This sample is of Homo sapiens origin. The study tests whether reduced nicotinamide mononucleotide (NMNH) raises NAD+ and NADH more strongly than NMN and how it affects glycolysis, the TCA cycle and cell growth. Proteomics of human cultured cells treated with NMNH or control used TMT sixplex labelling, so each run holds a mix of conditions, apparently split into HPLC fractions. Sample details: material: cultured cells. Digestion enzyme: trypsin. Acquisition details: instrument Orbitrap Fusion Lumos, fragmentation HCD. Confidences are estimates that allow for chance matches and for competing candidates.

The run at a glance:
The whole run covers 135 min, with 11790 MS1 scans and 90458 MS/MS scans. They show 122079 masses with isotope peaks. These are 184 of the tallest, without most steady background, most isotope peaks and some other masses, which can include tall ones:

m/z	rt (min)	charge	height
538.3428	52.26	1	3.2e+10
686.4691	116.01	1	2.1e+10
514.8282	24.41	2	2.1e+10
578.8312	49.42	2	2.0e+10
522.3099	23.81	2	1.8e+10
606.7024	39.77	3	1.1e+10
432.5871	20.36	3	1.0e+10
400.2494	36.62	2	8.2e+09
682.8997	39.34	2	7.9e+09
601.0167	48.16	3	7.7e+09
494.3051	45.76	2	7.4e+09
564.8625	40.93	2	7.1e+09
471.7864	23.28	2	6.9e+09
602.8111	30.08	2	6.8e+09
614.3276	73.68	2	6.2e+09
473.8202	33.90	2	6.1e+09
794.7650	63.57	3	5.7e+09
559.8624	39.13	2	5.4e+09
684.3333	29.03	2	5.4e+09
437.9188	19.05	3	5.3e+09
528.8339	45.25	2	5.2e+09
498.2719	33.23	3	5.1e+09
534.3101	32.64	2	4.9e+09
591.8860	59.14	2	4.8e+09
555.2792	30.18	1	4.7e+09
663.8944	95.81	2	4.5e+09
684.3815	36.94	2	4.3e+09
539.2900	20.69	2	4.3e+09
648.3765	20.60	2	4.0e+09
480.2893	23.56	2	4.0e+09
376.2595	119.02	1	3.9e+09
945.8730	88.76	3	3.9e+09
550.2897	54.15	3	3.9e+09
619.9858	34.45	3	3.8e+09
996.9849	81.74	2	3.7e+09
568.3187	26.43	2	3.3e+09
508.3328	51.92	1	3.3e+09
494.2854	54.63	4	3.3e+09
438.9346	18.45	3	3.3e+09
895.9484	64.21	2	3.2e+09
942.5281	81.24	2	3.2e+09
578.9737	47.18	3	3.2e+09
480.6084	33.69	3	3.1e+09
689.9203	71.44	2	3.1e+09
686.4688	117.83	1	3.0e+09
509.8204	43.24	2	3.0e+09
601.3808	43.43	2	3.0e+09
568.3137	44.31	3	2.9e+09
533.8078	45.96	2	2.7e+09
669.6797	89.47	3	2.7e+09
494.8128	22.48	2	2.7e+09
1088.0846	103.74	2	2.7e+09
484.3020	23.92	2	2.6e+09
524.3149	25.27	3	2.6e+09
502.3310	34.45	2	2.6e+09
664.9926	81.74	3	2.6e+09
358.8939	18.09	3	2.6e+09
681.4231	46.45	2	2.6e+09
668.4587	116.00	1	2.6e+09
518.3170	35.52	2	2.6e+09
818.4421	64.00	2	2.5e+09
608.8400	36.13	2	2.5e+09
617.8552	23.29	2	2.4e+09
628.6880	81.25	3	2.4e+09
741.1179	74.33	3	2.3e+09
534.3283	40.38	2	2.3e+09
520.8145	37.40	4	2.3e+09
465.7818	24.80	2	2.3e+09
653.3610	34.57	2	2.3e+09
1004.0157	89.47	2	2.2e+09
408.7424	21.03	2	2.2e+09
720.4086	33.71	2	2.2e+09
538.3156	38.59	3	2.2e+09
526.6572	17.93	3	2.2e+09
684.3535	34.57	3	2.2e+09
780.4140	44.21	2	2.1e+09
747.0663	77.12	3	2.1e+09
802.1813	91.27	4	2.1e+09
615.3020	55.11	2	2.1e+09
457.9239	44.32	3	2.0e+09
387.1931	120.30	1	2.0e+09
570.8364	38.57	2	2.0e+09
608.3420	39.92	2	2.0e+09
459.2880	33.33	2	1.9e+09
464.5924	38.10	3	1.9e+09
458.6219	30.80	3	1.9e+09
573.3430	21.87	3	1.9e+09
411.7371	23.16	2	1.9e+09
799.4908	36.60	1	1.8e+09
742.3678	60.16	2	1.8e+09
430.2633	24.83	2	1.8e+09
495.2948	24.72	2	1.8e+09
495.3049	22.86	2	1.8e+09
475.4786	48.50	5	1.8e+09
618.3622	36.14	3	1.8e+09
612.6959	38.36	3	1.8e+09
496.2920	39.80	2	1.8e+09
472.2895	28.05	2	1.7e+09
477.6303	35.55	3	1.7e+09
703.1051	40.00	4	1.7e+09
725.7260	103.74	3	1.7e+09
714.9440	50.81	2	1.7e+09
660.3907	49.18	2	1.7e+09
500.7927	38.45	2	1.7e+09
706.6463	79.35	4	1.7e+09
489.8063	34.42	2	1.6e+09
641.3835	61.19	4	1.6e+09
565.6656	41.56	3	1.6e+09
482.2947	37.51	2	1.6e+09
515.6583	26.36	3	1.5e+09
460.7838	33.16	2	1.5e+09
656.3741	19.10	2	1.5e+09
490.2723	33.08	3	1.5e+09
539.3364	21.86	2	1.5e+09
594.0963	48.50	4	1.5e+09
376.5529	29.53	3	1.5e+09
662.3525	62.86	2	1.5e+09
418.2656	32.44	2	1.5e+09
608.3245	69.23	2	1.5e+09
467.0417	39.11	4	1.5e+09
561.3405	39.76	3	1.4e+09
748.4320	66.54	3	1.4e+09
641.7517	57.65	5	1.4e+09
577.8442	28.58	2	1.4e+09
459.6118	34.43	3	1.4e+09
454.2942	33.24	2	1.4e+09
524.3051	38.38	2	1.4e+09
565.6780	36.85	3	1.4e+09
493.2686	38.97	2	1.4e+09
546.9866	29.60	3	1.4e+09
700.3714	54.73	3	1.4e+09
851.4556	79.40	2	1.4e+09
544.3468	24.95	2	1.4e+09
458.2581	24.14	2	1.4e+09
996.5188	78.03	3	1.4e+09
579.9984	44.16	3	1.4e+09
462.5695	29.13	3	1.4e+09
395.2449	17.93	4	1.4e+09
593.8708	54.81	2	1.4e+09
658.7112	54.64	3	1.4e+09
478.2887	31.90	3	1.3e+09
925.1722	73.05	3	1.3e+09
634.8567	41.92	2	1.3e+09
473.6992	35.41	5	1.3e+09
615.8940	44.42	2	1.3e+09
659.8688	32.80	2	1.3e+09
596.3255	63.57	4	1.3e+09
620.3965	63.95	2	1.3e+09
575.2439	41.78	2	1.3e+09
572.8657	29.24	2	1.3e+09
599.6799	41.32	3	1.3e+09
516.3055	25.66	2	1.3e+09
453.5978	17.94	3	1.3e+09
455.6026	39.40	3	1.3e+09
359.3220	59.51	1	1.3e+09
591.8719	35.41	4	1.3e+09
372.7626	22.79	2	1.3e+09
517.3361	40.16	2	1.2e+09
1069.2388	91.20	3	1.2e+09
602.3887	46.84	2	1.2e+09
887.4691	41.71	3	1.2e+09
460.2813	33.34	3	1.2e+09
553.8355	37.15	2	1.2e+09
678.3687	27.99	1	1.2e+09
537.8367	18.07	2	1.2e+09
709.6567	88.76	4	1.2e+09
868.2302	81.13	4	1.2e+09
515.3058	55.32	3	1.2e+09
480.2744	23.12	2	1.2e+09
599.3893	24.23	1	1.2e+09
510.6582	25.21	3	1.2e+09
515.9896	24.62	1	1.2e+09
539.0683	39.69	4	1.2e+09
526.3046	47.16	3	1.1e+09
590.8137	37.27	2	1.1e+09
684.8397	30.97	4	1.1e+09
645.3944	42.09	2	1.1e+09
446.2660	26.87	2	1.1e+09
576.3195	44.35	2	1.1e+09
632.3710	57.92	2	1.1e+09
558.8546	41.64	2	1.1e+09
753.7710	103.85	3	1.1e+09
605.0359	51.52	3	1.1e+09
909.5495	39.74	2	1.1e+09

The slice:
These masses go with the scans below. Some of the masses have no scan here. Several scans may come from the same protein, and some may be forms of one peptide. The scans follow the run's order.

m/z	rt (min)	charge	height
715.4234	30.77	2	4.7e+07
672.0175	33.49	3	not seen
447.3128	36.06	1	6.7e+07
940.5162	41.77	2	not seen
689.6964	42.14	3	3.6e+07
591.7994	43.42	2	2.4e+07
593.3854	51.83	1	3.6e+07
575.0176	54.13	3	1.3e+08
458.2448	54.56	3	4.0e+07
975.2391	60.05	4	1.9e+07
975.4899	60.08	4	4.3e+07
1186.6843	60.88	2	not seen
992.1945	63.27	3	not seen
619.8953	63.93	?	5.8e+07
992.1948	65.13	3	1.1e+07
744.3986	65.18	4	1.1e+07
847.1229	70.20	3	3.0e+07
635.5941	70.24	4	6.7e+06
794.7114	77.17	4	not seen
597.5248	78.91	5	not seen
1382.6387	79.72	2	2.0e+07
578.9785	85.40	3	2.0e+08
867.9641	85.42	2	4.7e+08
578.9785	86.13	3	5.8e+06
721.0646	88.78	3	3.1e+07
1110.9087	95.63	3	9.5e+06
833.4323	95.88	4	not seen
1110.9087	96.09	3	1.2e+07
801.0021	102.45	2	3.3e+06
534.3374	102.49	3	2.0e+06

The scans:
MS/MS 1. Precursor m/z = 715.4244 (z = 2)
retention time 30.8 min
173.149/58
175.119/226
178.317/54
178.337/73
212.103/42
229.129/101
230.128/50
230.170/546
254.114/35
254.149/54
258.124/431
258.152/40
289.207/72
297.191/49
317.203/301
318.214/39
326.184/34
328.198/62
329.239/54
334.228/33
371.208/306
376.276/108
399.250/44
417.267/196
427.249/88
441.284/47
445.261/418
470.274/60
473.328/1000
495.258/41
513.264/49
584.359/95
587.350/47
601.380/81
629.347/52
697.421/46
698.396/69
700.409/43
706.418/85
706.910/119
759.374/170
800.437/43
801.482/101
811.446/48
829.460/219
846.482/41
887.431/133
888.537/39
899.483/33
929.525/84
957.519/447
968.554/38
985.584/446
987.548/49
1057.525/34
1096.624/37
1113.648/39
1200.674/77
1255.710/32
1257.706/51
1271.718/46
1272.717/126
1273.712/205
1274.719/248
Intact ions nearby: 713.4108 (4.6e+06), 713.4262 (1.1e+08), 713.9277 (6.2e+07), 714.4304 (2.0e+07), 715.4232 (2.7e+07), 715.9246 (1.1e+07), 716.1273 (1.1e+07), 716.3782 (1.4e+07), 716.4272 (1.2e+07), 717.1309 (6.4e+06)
Peptide call: [+229.1629]-SQPSSLQPK[+229.1629] (near certain, 99%)
Source protein: Ubiquitin-associated protein 2 (UBAP2, Q5T6F2)
Peak labels: {"230.170": "tag ion", "289.207": "a1", "317.203": "b1", "376.276": "y1", "417.267": "a2", "427.249": "b2-H2O", "445.261": "b2", "473.328": "y2", "513.264": "internal-PSSLQ", "584.359": "y3-NH3", "629.347": "b4", "706.418": "precursor-H2O++", "706.910": "precursor-NH3++", "811.446": "b6-H2O", "829.460": "b6", "888.537": "y6", "929.525": "a7", "957.519": "b7", "968.554": "y7-NH3", "985.584": "y7", "1096.624": "y8-NH3", "1113.648": "y8"}

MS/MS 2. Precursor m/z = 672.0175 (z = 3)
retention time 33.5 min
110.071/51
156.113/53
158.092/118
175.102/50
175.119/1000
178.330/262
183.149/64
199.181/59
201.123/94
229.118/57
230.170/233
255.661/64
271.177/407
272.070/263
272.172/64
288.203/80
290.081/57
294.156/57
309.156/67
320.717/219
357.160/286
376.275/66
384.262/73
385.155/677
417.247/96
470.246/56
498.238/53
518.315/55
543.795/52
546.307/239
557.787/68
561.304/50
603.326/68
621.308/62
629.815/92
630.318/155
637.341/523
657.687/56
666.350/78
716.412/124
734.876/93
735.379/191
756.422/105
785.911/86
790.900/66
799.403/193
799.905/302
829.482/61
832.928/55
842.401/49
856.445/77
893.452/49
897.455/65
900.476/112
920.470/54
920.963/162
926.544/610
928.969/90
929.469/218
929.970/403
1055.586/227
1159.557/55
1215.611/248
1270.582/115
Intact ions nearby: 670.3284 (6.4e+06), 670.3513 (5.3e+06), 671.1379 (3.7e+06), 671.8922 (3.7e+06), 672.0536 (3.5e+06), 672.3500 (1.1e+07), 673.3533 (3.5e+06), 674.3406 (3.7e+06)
Peptide call: [+229.1629]-STQPGREEGSPLELER (likely, 65%)
Source protein: Amino acid transporter heavy chain SLC3A2 (SLC3A2, P08195), if the peptide is right
Peak labels: {"158.092": "y1-NH3", "175.119": "y1", "230.170": "tag ion", "417.247": "y3", "518.315": "a3", "546.307": "b3", "557.787": "b8++", "621.308": "b10-NH3++", "629.815": "b10++", "666.350": "precursor-NH3+++", "734.876": "b12++", "756.422": "y6", "790.900": "b13-NH3++", "799.403": "b13++", "799.905": "b13++ isotope", "900.476": "y8", "920.470": "b15++"}

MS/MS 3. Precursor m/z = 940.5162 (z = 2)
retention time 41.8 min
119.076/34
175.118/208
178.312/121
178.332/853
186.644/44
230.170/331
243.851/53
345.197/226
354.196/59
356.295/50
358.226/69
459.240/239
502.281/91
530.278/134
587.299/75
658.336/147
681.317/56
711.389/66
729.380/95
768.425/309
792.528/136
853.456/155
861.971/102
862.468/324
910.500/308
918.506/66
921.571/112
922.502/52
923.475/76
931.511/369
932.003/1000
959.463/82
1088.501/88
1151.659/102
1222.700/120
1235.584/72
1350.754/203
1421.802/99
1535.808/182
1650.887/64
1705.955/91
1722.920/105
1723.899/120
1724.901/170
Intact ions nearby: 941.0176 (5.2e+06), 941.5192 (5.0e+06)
Peptide call: [+229.1629]-DNAGAATEEFIK[+229.1629]R (near certain, 99%)
Source protein: Fructose-bisphosphate aldolase C (ALDOC, P09972)
Peak labels: {"175.118": "y1", "230.170": "tag ion", "345.197": "b1", "459.240": "b2", "502.281": "a3", "530.278": "b3", "587.299": "b4", "658.336": "b5", "729.380": "b6", "768.425": "y12++", "792.528": "y4", "853.456": "b12++", "921.571": "y5", "931.511": "precursor-H2O++", "932.003": "precursor-NH3++", "959.463": "b8", "1088.501": "b9", "1151.659": "y7", "1222.700": "y8", "1235.584": "b10", "1350.754": "y10", "1421.802": "y11"}

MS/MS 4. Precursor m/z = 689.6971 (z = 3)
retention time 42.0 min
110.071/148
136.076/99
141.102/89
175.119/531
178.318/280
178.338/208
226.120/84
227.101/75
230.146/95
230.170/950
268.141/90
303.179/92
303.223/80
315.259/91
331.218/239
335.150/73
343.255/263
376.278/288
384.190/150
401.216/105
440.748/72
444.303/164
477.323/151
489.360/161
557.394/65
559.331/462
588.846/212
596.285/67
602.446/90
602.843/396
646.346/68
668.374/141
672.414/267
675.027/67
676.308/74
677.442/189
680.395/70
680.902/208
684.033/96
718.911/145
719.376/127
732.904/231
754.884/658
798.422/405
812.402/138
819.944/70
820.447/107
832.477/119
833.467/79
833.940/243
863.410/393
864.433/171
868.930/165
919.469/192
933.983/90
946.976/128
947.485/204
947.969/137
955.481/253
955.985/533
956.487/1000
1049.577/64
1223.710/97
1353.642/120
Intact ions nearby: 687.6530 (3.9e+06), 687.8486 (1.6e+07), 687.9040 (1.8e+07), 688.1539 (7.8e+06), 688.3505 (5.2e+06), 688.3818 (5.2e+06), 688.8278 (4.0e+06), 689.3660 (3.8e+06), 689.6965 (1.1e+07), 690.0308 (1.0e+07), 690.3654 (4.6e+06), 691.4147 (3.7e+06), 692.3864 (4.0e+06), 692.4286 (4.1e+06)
Peptide call: [+229.1629]-TIDAGC[+57.0215]K[+229.1629]PYMAPER (near certain, 99%)
Source protein: Dual specificity mitogen-activated protein kinase kinase 6 (MAP2K6, P52564)
Peak labels: {"136.076": "imm. Y", "175.119": "y1", "230.170": "tag ion", "303.223": "a1", "331.218": "b1", "384.190": "y3-NH3", "401.216": "y3", "444.303": "b2", "559.331": "b3", "602.843": "b7++", "732.904": "b9++", "754.884": "y11++", "798.422": "b10++", "812.402": "y12++", "833.940": "b11++", "863.410": "y7"}

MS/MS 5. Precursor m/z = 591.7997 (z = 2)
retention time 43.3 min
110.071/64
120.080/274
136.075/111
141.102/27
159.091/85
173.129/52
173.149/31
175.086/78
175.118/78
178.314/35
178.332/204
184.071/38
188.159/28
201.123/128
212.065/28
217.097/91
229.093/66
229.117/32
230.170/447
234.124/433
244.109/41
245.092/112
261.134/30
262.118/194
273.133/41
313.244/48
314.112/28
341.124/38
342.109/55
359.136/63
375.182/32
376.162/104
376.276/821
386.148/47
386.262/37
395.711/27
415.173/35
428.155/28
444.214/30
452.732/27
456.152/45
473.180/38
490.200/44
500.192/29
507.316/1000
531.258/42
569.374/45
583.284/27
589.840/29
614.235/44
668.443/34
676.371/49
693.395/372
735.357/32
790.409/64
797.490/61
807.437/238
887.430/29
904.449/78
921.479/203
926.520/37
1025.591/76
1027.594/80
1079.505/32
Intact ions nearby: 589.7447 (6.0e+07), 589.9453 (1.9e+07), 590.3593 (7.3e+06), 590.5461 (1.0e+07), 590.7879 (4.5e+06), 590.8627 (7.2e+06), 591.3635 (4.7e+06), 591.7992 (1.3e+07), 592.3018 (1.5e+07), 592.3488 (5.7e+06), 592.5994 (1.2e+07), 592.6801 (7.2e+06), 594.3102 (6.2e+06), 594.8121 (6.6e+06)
Peptide call: NFNNWMK[+229.1629] (near certain, 98%)
Source protein: mRNA cap guanine-N(7) methyltransferase (RNMT, O43148)
Peak labels: {"120.080": "imm. F", "159.091": "imm. W", "229.093": "internal-NN", "230.170": "tag ion", "234.124": "a2", "244.109": "b2-H2O", "245.092": "b2-NH3", "262.118": "b2", "359.136": "b3-NH3", "376.162": "b3", "376.276": "y1", "395.711": "y4-NH3++", "415.173": "internal-NNW", "452.732": "y5-NH3++", "473.180": "b4-NH3", "490.200": "b4", "507.316": "y2", "583.284": "precursor-NH3++", "676.371": "y3-NH3", "693.395": "y3", "790.409": "y4-NH3", "807.437": "y4", "904.449": "y5-NH3", "921.479": "y5"}

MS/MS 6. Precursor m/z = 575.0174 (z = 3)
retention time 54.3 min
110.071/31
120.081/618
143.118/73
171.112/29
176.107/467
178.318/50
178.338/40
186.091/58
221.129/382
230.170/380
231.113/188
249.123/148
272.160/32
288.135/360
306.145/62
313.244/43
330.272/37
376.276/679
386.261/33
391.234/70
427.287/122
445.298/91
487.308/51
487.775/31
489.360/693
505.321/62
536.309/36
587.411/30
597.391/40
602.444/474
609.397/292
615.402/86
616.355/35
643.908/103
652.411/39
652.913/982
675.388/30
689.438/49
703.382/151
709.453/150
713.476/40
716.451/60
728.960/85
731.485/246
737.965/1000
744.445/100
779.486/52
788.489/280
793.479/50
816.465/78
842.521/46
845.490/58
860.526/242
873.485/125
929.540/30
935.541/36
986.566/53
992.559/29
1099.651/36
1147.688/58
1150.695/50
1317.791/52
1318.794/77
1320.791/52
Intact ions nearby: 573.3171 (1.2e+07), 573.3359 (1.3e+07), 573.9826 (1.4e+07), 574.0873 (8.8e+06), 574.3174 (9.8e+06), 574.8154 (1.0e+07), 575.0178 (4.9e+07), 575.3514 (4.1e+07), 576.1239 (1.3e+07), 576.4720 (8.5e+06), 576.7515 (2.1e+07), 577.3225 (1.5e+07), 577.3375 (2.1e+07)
Peptide call: FTGLSK[+229.1629]EELLK[+229.1629] (near certain, 99%)
Source protein: Amino acid transporter heavy chain SLC3A2 (SLC3A2, P08195)
Peak labels: {"120.081": "imm. F", "143.118": "internal-GL-CO", "171.112": "internal-GL", "221.129": "a2", "230.170": "tag ion", "231.113": "b2-H2O", "249.123": "b2", "272.160": "internal-TGL", "288.135": "b3-H2O", "306.145": "b3", "376.276": "y1", "427.287": "internal-SK[+229.1629]-H2O", "445.298": "internal-SK[+229.1629]", "487.308": "internal-K[+229.1629]E", "487.775": "b7-H2O++", "489.360": "y2", "602.444": "y3", "609.397": "y6++", "615.402": "internal-GLSK[+229.1629]", "643.908": "y7-H2O++", "652.913": "y7++", "703.382": "internal-SK[+229.1629]EE", "709.453": "y8++", "713.476": "y4-H2O", "728.960": "y9-H2O++", "731.485": "y4", "737.965": "y9++", "779.486": "y10-H2O++", "788.489": "y10++", "842.521": "y5-H2O", "860.526": "y5", "992.559": "b7"}

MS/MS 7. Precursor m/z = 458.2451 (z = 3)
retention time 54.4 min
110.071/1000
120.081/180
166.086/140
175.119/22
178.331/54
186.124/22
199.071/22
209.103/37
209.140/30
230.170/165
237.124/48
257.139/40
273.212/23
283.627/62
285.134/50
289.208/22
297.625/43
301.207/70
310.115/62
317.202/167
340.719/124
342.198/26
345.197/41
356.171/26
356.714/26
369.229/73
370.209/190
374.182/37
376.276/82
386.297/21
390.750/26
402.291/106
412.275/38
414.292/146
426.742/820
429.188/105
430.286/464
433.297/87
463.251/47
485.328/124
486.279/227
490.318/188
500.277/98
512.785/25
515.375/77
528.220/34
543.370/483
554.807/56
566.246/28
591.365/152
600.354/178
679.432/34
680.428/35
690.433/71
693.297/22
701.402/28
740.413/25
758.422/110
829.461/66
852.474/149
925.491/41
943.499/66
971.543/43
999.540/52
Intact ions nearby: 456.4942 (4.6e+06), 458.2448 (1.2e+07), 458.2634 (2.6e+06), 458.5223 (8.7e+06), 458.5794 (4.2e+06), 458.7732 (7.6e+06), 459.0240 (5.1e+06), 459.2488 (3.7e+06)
Peptide call: [+229.1629]-SLLHGDFHAF (near certain, 99%)
Source protein: Amino acid transporter heavy chain SLC3A2 (SLC3A2, P08195)
Peak labels: {"110.071": "imm. H", "120.081": "imm. F", "166.086": "y1", "209.103": "internal-HA", "230.170": "tag ion", "237.124": "y2", "257.139": "internal-FH-CO", "285.134": "internal-FH", "289.208": "a1", "310.115": "internal-HGD", "317.202": "b1", "340.719": "b4++", "356.171": "y3-H2O", "369.229": "b5++", "374.182": "y3", "402.291": "a2", "412.275": "b2-H2O", "426.742": "b6++", "430.286": "b2", "500.277": "b7++", "515.375": "a3", "543.370": "b3", "680.428": "b4", "693.297": "y6", "852.474": "b6", "999.540": "b7"}

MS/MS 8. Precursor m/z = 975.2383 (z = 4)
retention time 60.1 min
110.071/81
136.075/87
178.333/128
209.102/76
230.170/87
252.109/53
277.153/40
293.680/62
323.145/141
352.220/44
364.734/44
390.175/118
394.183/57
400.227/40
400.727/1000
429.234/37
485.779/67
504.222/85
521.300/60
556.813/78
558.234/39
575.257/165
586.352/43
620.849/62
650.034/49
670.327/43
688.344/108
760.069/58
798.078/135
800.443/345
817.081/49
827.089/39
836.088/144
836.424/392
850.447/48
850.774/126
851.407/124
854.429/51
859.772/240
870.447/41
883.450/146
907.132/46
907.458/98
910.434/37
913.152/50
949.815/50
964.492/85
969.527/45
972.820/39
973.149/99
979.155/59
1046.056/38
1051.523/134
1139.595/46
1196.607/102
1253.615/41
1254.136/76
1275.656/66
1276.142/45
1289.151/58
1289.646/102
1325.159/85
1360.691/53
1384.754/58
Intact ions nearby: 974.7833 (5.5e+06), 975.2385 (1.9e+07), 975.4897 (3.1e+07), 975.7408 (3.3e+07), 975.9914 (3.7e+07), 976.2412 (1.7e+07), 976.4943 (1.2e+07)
Peptide call: [+229.1629]-RAEVN[+0.9840]GLAAQGK[+229.1629]YEGSGEDGGAAAQSLYIANHAY (near certain, 98%)
Source protein: Fructose-bisphosphate aldolase C (ALDOC, P09972)
Peak labels: {"110.071": "imm. H", "136.075": "imm. Y", "209.102": "internal-HA", "230.170": "tag ion", "252.109": "internal-NH", "277.153": "internal-LY", "293.680": "b3++", "323.145": "internal-ANH", "390.175": "y3", "394.183": "internal-ANHA", "400.727": "b5++", "429.234": "b6++", "485.779": "b7++", "504.222": "y4", "521.300": "b8++", "556.813": "b9++", "558.234": "y5-NH3", "575.257": "y5", "586.352": "b3", "620.849": "b10++", "688.344": "y6", "798.078": "b19+++", "800.443": "b5", "817.081": "b20+++", "836.088": "b21+++", "836.424": "b21+++ isotope", "851.407": "y7", "859.772": "b22+++", "883.450": "b23+++", "907.132": "b24+++", "949.815": "b25+++", "964.492": "y8", "1046.056": "b16++", "1051.523": "y9", "1196.607": "b19++", "1289.151": "b22++", "1289.646": "b22++ isotope"}

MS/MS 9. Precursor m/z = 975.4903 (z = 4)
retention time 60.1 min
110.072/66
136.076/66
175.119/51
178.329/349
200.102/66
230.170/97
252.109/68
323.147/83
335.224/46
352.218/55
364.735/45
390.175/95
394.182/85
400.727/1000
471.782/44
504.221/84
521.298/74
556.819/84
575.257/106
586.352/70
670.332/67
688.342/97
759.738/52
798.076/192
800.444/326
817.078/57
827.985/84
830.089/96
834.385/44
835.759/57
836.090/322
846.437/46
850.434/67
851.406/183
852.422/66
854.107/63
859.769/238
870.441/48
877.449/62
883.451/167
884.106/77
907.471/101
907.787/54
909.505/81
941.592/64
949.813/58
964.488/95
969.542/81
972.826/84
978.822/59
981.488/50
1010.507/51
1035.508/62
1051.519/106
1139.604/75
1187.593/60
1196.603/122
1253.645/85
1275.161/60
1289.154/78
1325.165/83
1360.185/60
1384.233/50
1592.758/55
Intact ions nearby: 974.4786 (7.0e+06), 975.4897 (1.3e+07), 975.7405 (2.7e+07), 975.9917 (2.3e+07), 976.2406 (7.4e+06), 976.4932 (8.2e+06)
Peptide call: [+229.1629]-RAEVN[+0.9840]GLAAQGK[+229.1629]YEGSGEDGGAAAQSLYIANHAY isolated at M+1 (very likely, 90%)
Source protein: Fructose-bisphosphate aldolase C (ALDOC, P09972)
Peak labels: {"110.072": "imm. H", "136.076": "imm. Y", "200.102": "internal-AQ", "230.170": "tag ion", "252.109": "internal-NH", "323.147": "internal-ANH", "390.175": "y3", "394.182": "internal-ANHA", "400.727": "b5++", "504.221": "y4", "521.298": "b8++", "556.819": "b9++", "575.257": "y5", "586.352": "b3", "688.342": "y6", "759.738": "b18+++", "798.076": "b19+++", "800.444": "b5", "817.078": "b20+++", "827.985": "b12++", "834.385": "y7-NH3", "836.090": "b21+++", "851.406": "y7", "859.769": "b22+++", "883.451": "b23+++", "909.505": "b13++", "949.813": "b25+++", "964.488": "y8", "978.822": "b26+++", "1051.519": "y9", "1187.593": "b19-H2O++", "1196.603": "b19++", "1253.645": "b21++", "1289.154": "b22++", "1360.185": "b24++"}

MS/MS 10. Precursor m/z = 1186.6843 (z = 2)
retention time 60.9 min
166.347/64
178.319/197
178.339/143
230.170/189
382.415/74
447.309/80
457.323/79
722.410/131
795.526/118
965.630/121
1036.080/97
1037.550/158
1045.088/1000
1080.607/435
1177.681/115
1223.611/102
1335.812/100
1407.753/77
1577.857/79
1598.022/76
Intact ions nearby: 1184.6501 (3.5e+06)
Peptide call: IVAPGK[+229.1629]GILAADESVGSMAK[+229.1629] (very likely, 90%)
Source protein: Fructose-bisphosphate aldolase C (ALDOC, P09972)
Peak labels: {"230.170": "tag ion", "447.309": "y2", "722.410": "y5", "795.526": "b6", "965.630": "b8", "1036.080": "y17-H2O++", "1037.550": "y8", "1045.088": "y17++", "1080.607": "y18++", "1177.681": "precursor-H2O++", "1223.611": "y10", "1335.812": "b12", "1407.753": "y12", "1577.857": "y14"}

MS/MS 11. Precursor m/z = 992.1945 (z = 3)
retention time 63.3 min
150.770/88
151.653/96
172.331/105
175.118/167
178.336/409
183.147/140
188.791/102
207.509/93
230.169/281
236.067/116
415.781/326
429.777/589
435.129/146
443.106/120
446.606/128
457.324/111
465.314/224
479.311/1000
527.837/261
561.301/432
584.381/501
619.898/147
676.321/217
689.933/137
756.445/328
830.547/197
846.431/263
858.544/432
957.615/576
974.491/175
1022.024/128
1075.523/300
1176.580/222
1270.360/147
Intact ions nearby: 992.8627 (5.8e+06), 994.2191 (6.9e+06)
Peptide call: [+229.1629]-DK[+229.1629]GVVPLAGTDGETTTQGLDGLSER (near certain, 99%)
Source protein: Fructose-bisphosphate aldolase C (ALDOC, P09972)
Peak labels: {"175.118": "y1", "230.169": "tag ion", "429.777": "b4++", "479.311": "b5++", "527.837": "b6++", "561.301": "y5", "584.381": "b7++", "619.898": "b8++", "676.321": "y6", "689.933": "b10-H2O++", "756.445": "b11++", "830.547": "a4", "846.431": "y8", "858.544": "b4", "957.615": "b5", "974.491": "y9", "1176.580": "y11"}

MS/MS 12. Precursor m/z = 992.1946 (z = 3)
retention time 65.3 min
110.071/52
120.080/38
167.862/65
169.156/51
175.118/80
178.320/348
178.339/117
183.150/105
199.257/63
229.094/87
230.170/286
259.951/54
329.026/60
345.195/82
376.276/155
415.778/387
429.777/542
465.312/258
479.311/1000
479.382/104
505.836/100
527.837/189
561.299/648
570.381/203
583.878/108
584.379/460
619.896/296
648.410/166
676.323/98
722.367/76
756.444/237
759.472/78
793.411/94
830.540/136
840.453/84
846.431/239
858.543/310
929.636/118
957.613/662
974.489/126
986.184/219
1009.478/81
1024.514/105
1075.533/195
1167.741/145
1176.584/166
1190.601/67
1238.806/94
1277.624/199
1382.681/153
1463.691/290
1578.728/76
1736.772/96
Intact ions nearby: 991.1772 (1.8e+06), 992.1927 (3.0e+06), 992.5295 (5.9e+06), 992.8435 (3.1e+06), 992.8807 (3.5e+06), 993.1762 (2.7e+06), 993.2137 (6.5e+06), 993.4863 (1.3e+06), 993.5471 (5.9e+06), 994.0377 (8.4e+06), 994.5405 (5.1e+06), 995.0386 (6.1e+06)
Same precursor as scan 11, but 2 min later. Shared peaks include scan 11's b8++, b11++, y1, y5, y6, y8, y9 and y11.
Peptide call: [+229.1629]-DK[+229.1629]GVVPLAGTDGETTTQGLDGLSER (near certain, 99%)
Source protein: Fructose-bisphosphate aldolase C (ALDOC, P09972)
Peak labels: {"175.118": "y1", "230.170": "tag ion", "345.195": "b1", "429.777": "b4++", "479.311": "b5++", "527.837": "b6++", "561.299": "y5", "584.379": "b7++", "619.896": "b8++", "648.410": "b9++", "676.323": "y6", "756.444": "b11++", "759.472": "b3", "846.431": "y8", "858.543": "b4", "957.613": "b5", "974.489": "y9", "986.184": "precursor-H2O+++", "1009.478": "y20++", "1075.533": "y10", "1167.741": "b7", "1176.584": "y11", "1238.806": "b8", "1277.624": "y12", "1463.691": "y14", "1578.728": "y15", "1736.772": "y17"}

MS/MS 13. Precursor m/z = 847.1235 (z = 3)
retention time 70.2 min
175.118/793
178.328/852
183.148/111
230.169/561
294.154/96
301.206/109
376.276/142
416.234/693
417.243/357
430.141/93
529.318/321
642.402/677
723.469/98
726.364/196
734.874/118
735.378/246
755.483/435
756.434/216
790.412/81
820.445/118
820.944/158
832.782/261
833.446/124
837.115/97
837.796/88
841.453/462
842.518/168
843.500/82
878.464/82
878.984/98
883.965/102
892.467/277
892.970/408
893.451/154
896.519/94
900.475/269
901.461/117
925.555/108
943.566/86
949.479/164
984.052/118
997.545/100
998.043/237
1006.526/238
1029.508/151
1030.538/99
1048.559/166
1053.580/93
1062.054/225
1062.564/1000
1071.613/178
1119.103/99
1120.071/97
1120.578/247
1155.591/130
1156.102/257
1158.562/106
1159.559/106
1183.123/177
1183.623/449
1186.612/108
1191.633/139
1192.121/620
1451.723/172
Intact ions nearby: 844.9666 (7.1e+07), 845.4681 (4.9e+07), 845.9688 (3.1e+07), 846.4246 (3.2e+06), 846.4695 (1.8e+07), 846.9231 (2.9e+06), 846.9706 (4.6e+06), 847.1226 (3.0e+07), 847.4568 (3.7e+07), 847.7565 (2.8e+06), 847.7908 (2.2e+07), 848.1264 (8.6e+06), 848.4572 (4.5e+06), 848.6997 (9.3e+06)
Peptide call: [+229.1629]-ADLLLSTQPGREEGSPLELER (near certain, 99%)
Source protein: Amino acid transporter heavy chain SLC3A2 (SLC3A2, P08195)
Peak labels: {"175.118": "y1", "230.169": "tag ion", "301.206": "b1", "416.234": "b2", "417.243": "y3", "529.318": "b3", "642.402": "b4", "726.364": "y13-NH3++", "734.874": "y13++", "755.483": "b5", "756.434": "y6", "820.445": "b13++", "820.944": "b13++ isotope", "841.453": "precursor-NH3+++", "842.518": "b6", "883.965": "b15-NH3++", "892.467": "b15++", "892.970": "b15++ isotope", "900.475": "y8", "925.555": "b7-H2O", "943.566": "b7", "949.479": "y17++", "997.545": "b17++", "1029.508": "y9", "1053.580": "y19-H2O++", "1062.054": "b18++", "1062.564": "y19++", "1071.613": "b8", "1120.071": "y20++", "1120.578": "y20++ isotope", "1158.562": "y10", "1159.559": "y10 isotope", "1183.123": "b20++", "1183.623": "b20++ isotope", "1451.723": "y13-NH3"}

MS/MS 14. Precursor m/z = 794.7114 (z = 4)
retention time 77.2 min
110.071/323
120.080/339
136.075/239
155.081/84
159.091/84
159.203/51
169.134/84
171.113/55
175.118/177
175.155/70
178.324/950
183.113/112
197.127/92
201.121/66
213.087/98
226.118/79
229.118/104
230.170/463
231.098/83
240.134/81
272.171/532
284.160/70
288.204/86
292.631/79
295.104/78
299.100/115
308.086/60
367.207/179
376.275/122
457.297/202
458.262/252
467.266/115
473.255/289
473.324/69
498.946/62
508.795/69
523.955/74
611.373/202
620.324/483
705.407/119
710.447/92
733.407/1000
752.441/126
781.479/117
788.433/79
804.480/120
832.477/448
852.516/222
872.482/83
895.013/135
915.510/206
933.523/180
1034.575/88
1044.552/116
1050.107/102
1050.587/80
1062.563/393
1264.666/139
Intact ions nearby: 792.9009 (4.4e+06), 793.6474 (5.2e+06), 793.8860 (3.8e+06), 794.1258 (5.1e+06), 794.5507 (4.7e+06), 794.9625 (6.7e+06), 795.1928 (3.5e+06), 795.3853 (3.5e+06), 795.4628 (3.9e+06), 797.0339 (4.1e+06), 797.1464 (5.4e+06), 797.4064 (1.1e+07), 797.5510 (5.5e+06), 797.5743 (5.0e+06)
Peptide call: [+229.1629]-AGVPGVAAPGAPAAAPPAK[+229.1629]EIPEVLVDPR (very likely, 90%)
Source protein: Serine/threonine-protein kinase PLK1 (PLK1, P53350)
Peak labels: {"175.118": "y1", "230.170": "tag ion", "272.171": "y2", "457.297": "b3", "611.373": "b5", "705.407": "y27++++", "710.447": "b6", "781.479": "b7", "852.516": "b8", "895.013": "y14++", "1050.107": "y18++"}

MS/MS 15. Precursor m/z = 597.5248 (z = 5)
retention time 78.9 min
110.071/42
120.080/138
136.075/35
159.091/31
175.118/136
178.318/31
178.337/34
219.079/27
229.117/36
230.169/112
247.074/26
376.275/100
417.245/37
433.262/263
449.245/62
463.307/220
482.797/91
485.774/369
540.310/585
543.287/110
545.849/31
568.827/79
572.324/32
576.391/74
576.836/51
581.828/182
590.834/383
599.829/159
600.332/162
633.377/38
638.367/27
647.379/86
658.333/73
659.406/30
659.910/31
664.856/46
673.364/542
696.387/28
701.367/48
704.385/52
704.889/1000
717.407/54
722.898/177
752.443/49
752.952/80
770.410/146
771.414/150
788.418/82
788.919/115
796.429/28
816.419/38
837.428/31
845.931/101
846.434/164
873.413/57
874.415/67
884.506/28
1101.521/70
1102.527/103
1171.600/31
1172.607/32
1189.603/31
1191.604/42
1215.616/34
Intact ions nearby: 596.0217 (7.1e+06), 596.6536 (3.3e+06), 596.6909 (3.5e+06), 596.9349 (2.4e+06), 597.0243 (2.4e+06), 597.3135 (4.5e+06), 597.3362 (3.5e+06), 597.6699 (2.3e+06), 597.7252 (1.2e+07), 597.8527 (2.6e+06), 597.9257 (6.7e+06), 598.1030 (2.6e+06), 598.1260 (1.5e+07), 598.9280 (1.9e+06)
Peptide call: [+229.1629]-K[+229.1629]YDVDTLDMVFLDHWK[+229.1629]DR (near certain, 99%)
Source protein: Catechol O-methyltransferase (COMT, P21964)
Peak labels: {"110.071": "imm. H", "120.080": "imm. F", "136.075": "imm. Y", "159.091": "imm. W", "175.118": "y1", "219.079": "internal-DM-CO", "229.117": "internal-LD", "230.169": "tag ion", "247.074": "internal-DM", "417.245": "y4++", "433.262": "b3++", "449.245": "y8+++", "482.797": "b4++", "485.774": "y5++", "540.310": "b5++", "543.287": "y6++", "581.828": "b6-H2O++", "590.834": "b6++", "599.829": "y7++", "600.332": "y7++ isotope", "638.367": "b7-H2O++", "647.379": "b7++", "664.856": "y8-NH3++", "673.364": "y8++", "704.889": "b8++", "722.898": "y9++", "770.410": "b9++", "788.418": "y10++", "788.919": "y10++ isotope", "796.429": "internal-DHWK[+229.1629]", "845.931": "y11++", "846.434": "y11++ isotope"}

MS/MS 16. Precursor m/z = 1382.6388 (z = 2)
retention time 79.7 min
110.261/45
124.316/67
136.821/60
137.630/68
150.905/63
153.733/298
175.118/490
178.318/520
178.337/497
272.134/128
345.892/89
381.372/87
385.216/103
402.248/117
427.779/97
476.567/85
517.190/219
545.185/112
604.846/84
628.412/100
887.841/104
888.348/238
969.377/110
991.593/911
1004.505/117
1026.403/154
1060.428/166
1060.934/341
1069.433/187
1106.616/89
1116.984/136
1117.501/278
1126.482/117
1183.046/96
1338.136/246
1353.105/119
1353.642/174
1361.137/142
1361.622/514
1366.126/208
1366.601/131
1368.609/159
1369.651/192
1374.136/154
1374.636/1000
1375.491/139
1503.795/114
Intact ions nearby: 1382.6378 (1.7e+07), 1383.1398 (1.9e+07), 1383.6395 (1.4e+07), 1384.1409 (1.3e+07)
Peptide call: unassigned

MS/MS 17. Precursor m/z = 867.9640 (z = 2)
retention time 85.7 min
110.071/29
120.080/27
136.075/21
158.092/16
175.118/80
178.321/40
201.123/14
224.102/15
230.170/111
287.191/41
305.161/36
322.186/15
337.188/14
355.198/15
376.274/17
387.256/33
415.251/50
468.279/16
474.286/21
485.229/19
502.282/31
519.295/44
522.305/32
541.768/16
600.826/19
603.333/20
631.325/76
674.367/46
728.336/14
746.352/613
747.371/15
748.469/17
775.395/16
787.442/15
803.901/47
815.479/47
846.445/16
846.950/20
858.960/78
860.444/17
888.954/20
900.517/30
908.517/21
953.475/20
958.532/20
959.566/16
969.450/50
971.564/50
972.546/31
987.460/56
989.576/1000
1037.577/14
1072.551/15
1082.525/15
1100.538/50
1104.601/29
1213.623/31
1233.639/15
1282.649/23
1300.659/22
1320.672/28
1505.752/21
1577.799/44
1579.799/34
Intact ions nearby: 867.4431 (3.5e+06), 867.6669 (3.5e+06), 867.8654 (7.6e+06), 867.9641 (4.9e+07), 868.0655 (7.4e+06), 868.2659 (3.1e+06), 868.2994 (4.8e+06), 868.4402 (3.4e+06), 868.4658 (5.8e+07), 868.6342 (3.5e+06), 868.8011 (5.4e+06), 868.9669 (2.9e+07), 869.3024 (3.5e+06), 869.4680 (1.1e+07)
Peptide call: [+229.1629]-GQSEDPGSLLSLFR (near certain, 99%)
Source protein: Amino acid transporter heavy chain SLC3A2 (SLC3A2, P08195)
Peak labels: {"120.080": "imm. F", "158.092": "y1-NH3", "175.118": "y1", "201.123": "internal-SL", "230.170": "tag ion", "287.191": "b1", "305.161": "y2-NH3", "322.186": "y2", "355.198": "internal-PGSL", "387.256": "a2", "415.251": "b2", "468.279": "internal-PGSLL", "474.286": "a3", "502.282": "b3", "522.305": "y4", "603.333": "a4", "631.325": "b4", "728.336": "b5-H2O", "746.352": "b5", "748.469": "y6", "858.960": "precursor-H2O++", "969.450": "b8-H2O", "971.564": "y9-H2O", "972.546": "y9-NH3", "987.460": "b8", "989.576": "y9", "1072.551": "a9", "1082.525": "b9-H2O", "1100.538": "b9", "1104.601": "y10", "1213.623": "b10", "1233.639": "y11", "1282.649": "b11-H2O", "1300.659": "b11", "1320.672": "y12"}

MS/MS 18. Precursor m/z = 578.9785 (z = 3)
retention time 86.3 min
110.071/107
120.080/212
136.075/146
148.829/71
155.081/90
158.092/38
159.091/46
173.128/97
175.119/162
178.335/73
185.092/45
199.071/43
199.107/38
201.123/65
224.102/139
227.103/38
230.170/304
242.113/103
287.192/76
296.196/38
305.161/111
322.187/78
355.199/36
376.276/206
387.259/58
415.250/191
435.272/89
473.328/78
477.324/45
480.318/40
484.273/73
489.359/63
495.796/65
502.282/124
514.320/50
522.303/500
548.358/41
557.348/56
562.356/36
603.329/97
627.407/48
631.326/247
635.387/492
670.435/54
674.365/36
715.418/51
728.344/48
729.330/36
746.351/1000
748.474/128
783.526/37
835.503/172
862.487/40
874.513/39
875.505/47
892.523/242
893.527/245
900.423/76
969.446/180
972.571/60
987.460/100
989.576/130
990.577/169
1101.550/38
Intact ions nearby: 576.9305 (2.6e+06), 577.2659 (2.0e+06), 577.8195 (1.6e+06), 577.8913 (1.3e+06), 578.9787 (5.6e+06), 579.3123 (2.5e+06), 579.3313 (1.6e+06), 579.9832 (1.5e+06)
Same neutral mass as scan 17, in a different charge state. The peaks in common include that scan's b4, b5, b8, y1, y2, y4, y6 and y9.
Peptide call: [+229.1629]-GQSEDPGSLLSLFR (near certain, 99%)
Source protein: Amino acid transporter heavy chain SLC3A2 (SLC3A2, P08195)
Peak labels: {"120.080": "imm. F", "155.081": "internal-PG", "158.092": "y1-NH3", "173.128": "internal-SL-CO", "175.119": "y1", "201.123": "internal-SL", "224.102": "internal-PGS-H2O", "230.170": "tag ion", "242.113": "internal-PGS", "287.192": "b1", "305.161": "y2-NH3", "322.187": "y2", "355.199": "internal-PGSL", "387.259": "a2", "415.250": "b2", "435.272": "y3", "484.273": "b3-H2O", "502.282": "b3", "522.303": "y4", "603.329": "a4", "631.326": "b4", "635.387": "y5", "728.344": "b5-H2O", "729.330": "b5-NH3", "746.351": "b5", "748.474": "y6", "835.503": "y7", "874.513": "y8-H2O", "875.505": "y8-NH3", "892.523": "y8", "893.527": "y8 isotope", "900.423": "b7", "969.446": "b8-H2O", "987.460": "b8", "989.576": "y9"}

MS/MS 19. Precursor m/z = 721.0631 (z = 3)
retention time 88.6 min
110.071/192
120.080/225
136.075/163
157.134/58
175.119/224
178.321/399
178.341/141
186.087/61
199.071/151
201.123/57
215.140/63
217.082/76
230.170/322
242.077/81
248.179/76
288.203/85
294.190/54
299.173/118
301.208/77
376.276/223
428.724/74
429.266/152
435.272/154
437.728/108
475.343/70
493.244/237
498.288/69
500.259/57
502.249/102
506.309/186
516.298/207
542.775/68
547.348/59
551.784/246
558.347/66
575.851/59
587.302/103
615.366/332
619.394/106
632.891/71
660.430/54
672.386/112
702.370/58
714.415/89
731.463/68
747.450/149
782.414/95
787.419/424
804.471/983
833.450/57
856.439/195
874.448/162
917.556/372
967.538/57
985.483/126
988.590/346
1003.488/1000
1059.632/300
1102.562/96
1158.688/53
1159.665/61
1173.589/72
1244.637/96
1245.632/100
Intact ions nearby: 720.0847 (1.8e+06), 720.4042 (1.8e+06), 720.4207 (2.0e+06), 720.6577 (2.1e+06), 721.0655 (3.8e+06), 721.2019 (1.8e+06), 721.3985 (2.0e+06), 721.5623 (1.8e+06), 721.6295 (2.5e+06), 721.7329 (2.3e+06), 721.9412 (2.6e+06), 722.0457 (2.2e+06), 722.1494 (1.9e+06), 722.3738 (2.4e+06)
Peptide call: [+229.1629]-AQSVGDSEVAAIGQLAFLR (near certain, 99%)
Source protein: F-box/LRR-repeat protein 18 (FBXL18, Q96ME1)
Peak labels: {"120.080": "imm. F", "175.119": "y1", "186.087": "internal-GQ", "199.071": "internal-SE-H2O", "217.082": "internal-SE", "230.170": "tag ion", "288.203": "y2", "299.173": "internal-IGQ", "301.208": "b1", "429.266": "b2", "435.272": "y3", "498.288": "b3-H2O", "506.309": "y4", "516.298": "b3", "615.366": "b4", "619.394": "y5", "672.386": "b5", "747.450": "y6", "787.419": "b6", "804.471": "y7", "856.439": "b7-H2O", "874.448": "b7", "917.556": "y8", "985.483": "b8-H2O", "988.590": "y9", "1003.488": "b8", "1059.632": "y10", "1102.562": "b9", "1158.688": "y11", "1173.589": "b10", "1244.637": "b11", "1245.632": "b11 isotope"}

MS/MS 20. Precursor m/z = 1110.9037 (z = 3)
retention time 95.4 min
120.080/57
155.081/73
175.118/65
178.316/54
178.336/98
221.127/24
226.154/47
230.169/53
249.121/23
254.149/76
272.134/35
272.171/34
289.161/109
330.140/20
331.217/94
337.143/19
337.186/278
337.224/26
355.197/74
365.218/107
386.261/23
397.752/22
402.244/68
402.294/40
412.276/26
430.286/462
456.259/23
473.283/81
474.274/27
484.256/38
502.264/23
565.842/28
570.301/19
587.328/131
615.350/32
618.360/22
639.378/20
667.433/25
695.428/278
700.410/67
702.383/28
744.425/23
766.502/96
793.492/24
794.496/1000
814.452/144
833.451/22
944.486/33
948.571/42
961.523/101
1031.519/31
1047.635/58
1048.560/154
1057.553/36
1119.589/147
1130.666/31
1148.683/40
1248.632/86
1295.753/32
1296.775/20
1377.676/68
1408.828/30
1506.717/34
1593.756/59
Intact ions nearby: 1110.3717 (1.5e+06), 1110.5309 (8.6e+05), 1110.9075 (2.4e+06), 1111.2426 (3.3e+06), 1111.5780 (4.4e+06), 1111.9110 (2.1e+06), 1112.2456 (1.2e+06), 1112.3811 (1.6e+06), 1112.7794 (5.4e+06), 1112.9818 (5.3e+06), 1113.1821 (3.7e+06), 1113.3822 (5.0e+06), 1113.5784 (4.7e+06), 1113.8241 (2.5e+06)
Peptide call: [+229.1629]-TVPPAVPGVTFLSGGQSEEEASFNLNAINR (very likely, 90%)
Source protein: Fructose-bisphosphate aldolase C (ALDOC, P09972)
Peak labels: {"120.080": "imm. F", "155.081": "internal-PG", "175.118": "y1", "221.127": "internal-TF-CO", "230.169": "tag ion", "249.121": "internal-TF", "254.149": "internal-VPG", "272.134": "y2-NH3", "289.161": "y2", "330.140": "internal-SGGQ", "331.217": "b1", "355.197": "internal-PGVT", "365.218": "internal-VPPA", "402.244": "y3", "402.294": "a2", "412.276": "b2-H2O", "430.286": "b2", "456.259": "y4-NH3", "473.283": "y4", "502.264": "internal-PGVTF", "570.301": "y5-NH3", "587.328": "y5", "615.350": "internal-PGVTFL", "667.433": "a5", "695.428": "b5", "700.410": "y6", "766.502": "a6", "794.496": "b6", "814.452": "y7", "944.486": "y8-NH3", "948.571": "b8", "961.523": "y8", "1031.519": "y9-NH3", "1047.635": "b9", "1048.560": "y9", "1119.589": "y10", "1130.666": "b10-H2O", "1148.683": "b10", "1248.632": "y11", "1295.753": "b11", "1377.676": "y12", "1408.828": "b12", "1506.717": "y13", "1593.756": "y14"}

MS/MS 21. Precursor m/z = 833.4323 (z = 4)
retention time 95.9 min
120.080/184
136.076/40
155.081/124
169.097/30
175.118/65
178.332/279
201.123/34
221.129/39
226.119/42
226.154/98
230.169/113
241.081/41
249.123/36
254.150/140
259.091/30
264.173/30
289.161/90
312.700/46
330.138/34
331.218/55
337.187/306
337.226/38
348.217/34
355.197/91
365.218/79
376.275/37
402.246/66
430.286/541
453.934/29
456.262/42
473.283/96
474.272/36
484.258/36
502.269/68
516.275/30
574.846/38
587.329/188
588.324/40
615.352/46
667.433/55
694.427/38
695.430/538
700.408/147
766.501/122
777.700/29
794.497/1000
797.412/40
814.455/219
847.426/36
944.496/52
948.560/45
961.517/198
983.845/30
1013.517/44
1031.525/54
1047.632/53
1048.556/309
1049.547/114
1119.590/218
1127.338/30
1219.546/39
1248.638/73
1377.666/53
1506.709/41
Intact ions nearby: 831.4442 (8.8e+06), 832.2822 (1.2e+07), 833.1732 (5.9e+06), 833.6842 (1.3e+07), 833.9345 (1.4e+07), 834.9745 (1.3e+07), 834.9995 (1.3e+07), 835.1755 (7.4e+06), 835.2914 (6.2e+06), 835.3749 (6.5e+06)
Same neutral mass as scan 20, at another charge and at about the same time. Shared peaks include that scan's y6, y7, y8, y9, y10, y11, y12 and y13.
Peptide call: [+229.1629]-TVPPAVPGVTFLSGGQSEEEASFNLNAINR (near certain, 99%)
Source protein: Fructose-bisphosphate aldolase C (ALDOC, P09972)
Peak labels: {"120.080": "imm. F", "155.081": "internal-PG", "169.097": "internal-PA", "175.118": "y1", "201.123": "internal-VT", "221.129": "internal-TF-CO", "230.169": "tag ion", "241.081": "internal-EE-H2O", "249.123": "internal-TF", "254.150": "internal-VPG", "259.091": "internal-EE", "289.161": "y2", "330.138": "internal-SGGQ", "331.218": "b1", "355.197": "internal-PGVT", "365.218": "internal-VPPA", "402.246": "y3", "430.286": "b2", "456.262": "y4-NH3", "473.283": "y4", "502.269": "internal-PGVTF", "516.275": "y9-NH3++", "587.329": "y5", "615.352": "internal-PGVTFL", "667.433": "a5", "695.430": "b5", "700.408": "y6", "766.501": "a6", "794.497": "b6", "797.412": "y7-NH3", "814.455": "y7", "944.496": "y8-NH3", "948.560": "b8", "961.517": "y8", "1031.525": "y9-NH3", "1047.632": "b9", "1048.556": "y9", "1119.590": "y10", "1248.638": "y11", "1377.666": "y12", "1506.709": "y13"}

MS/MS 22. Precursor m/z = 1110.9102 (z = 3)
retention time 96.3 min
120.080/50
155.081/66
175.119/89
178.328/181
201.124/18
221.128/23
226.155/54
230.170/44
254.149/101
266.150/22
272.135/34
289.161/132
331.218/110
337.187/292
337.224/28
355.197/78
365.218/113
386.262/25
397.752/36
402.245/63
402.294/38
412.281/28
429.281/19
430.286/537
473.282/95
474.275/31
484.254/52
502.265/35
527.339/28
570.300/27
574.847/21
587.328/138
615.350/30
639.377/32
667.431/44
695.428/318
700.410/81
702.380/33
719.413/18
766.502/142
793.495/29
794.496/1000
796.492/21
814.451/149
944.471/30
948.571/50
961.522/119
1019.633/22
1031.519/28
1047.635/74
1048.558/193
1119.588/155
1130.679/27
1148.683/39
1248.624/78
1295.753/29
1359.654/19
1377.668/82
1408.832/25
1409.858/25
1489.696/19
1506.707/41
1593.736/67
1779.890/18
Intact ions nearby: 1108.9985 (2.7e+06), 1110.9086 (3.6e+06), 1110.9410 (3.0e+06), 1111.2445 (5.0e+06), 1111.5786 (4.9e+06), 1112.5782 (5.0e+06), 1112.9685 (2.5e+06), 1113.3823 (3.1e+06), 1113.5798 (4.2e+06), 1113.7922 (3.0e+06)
Same neutral mass as scan 21, at another charge and at about the same time. The peaks in common include scan 21's y6, y7, y8, y9, y10, y11, y12 and y13.
Peptide call: [+229.1629]-TVPPAVPGVTFLSGGQSEEEASFNLNAINR (near certain, 99%)
Source protein: Fructose-bisphosphate aldolase C (ALDOC, P09972)
Peak labels: {"120.080": "imm. F", "155.081": "internal-PG", "175.119": "y1", "201.124": "internal-VT", "230.170": "tag ion", "254.149": "internal-VPG", "266.150": "internal-PPA", "272.135": "y2-NH3", "289.161": "y2", "331.218": "b1", "355.197": "internal-PGVT", "365.218": "internal-VPPA", "402.245": "y3", "402.294": "a2", "430.286": "b2", "473.282": "y4", "502.265": "internal-PGVTF", "527.339": "b3", "570.300": "y5-NH3", "587.328": "y5", "615.350": "internal-PGVTFL", "667.431": "a5", "695.428": "b5", "700.410": "y6", "766.502": "a6", "794.496": "b6", "814.451": "y7", "948.571": "b8", "961.522": "y8", "1031.519": "y9-NH3", "1047.635": "b9", "1048.558": "y9", "1119.588": "y10", "1130.679": "b10-H2O", "1148.683": "b10", "1248.624": "y11", "1295.753": "b11", "1359.654": "y12-H2O", "1377.668": "y12", "1408.832": "b12", "1489.696": "y13-NH3", "1506.707": "y13", "1593.736": "y14"}

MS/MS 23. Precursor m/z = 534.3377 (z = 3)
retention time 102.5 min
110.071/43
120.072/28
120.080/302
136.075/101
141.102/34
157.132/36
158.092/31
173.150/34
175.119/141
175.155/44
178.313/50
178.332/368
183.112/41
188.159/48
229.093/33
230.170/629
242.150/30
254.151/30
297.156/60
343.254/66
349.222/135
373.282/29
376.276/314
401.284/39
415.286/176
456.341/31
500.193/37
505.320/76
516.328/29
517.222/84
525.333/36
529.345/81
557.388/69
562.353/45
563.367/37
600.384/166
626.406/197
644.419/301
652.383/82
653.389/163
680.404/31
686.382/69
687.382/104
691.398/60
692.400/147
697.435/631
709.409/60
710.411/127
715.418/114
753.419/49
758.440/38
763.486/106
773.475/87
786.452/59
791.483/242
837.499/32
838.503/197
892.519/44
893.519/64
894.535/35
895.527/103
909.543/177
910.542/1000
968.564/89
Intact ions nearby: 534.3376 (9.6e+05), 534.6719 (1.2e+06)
Peptide call: [+229.1629]-LLTSFLPAQLLR (near certain, 99%)
Source protein: Amino acid transporter heavy chain SLC3A2 (SLC3A2, P08195)
Peak labels: {"120.080": "imm. F", "158.092": "y1-NH3", "175.119": "y1", "230.170": "tag ion", "297.156": "internal-PAQ", "343.254": "b1", "349.222": "y6++", "401.284": "y3", "456.341": "b2", "529.345": "y4", "557.388": "b3", "600.384": "y5", "626.406": "b4-H2O", "644.419": "b4", "680.404": "y6-NH3", "697.435": "y6", "763.486": "a5", "773.475": "b5-H2O", "791.483": "b5"}

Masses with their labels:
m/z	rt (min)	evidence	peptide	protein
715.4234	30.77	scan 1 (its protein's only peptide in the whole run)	[+229.1629]-SQPSSLQPK[+229.1629]	UBAP2 (rests on one peptide)
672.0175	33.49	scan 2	[+229.1629]-STQPGREEGSPLELER (uncertain)	SLC3A2, if the peptide is right
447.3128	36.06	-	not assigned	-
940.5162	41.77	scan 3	[+229.1629]-DNAGAATEEFIK[+229.1629]R	ALDOC
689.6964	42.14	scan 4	[+229.1629]-TIDAGC[+57.0215]K[+229.1629]PYMAPER	MAP2K6
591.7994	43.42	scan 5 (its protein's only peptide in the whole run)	NFNNWMK[+229.1629]	RNMT (rests on one peptide)
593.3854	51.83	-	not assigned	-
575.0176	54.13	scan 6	FTGLSK[+229.1629]EELLK[+229.1629]	SLC3A2
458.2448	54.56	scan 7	[+229.1629]-SLLHGDFHAF	SLC3A2
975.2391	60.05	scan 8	[+229.1629]-RAEVN[+0.9840]GLAAQGK[+229.1629]YEGSGEDGGAAAQSLYIANHAY	ALDOC
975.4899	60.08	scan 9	[+229.1629]-RAEVN[+0.9840]GLAAQGK[+229.1629]YEGSGEDGGAAAQSLYIANHAY isolated at M+1	ALDOC
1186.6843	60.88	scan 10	IVAPGK[+229.1629]GILAADESVGSMAK[+229.1629]	ALDOC
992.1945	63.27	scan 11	[+229.1629]-DK[+229.1629]GVVPLAGTDGETTTQGLDGLSER	ALDOC
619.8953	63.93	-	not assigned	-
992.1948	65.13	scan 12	[+229.1629]-DK[+229.1629]GVVPLAGTDGETTTQGLDGLSER	ALDOC
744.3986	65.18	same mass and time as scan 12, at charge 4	[+229.1629]-DK[+229.1629]GVVPLAGTDGETTTQGLDGLSER	ALDOC
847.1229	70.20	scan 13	[+229.1629]-ADLLLSTQPGREEGSPLELER	SLC3A2
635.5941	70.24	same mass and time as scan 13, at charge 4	[+229.1629]-ADLLLSTQPGREEGSPLELER	SLC3A2
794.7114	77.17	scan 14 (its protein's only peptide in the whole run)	[+229.1629]-AGVPGVAAPGAPAAAPPAK[+229.1629]EIPEVLVDPR	PLK1 (rests on one peptide)
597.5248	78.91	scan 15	[+229.1629]-K[+229.1629]YDVDTLDMVFLDHWK[+229.1629]DR	COMT
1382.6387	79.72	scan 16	not assigned	-
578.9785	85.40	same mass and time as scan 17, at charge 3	[+229.1629]-GQSEDPGSLLSLFR	SLC3A2
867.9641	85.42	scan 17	[+229.1629]-GQSEDPGSLLSLFR	SLC3A2
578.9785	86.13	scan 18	[+229.1629]-GQSEDPGSLLSLFR	SLC3A2
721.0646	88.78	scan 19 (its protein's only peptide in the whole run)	[+229.1629]-AQSVGDSEVAAIGQLAFLR	FBXL18 (rests on one peptide)
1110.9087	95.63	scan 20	[+229.1629]-TVPPAVPGVTFLSGGQSEEEASFNLNAINR	ALDOC
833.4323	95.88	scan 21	[+229.1629]-TVPPAVPGVTFLSGGQSEEEASFNLNAINR	ALDOC
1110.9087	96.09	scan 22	[+229.1629]-TVPPAVPGVTFLSGGQSEEEASFNLNAINR	ALDOC
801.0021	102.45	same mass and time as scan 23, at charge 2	[+229.1629]-LLTSFLPAQLLR	SLC3A2
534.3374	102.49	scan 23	[+229.1629]-LLTSFLPAQLLR	SLC3A2

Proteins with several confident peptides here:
- Scans 3, 8, 9, 10, 11, 12, 20, 21 and 22: 5 peptides of Fructose-bisphosphate aldolase C (ALDOC, P09972). These scans cover residues 23-42, 110-134, 260-289 and 319-364 of its 364 residues.
- Scans 6, 7, 13, 17, 18 and 23: 5 peptides of Amino acid transporter heavy chain SLC3A2 (SLC3A2, P08195). These scans cover residues 161-171, 440-451, 511-524, 535-544 and 593-613 of its 630 residues. Scan 2 may belong here too.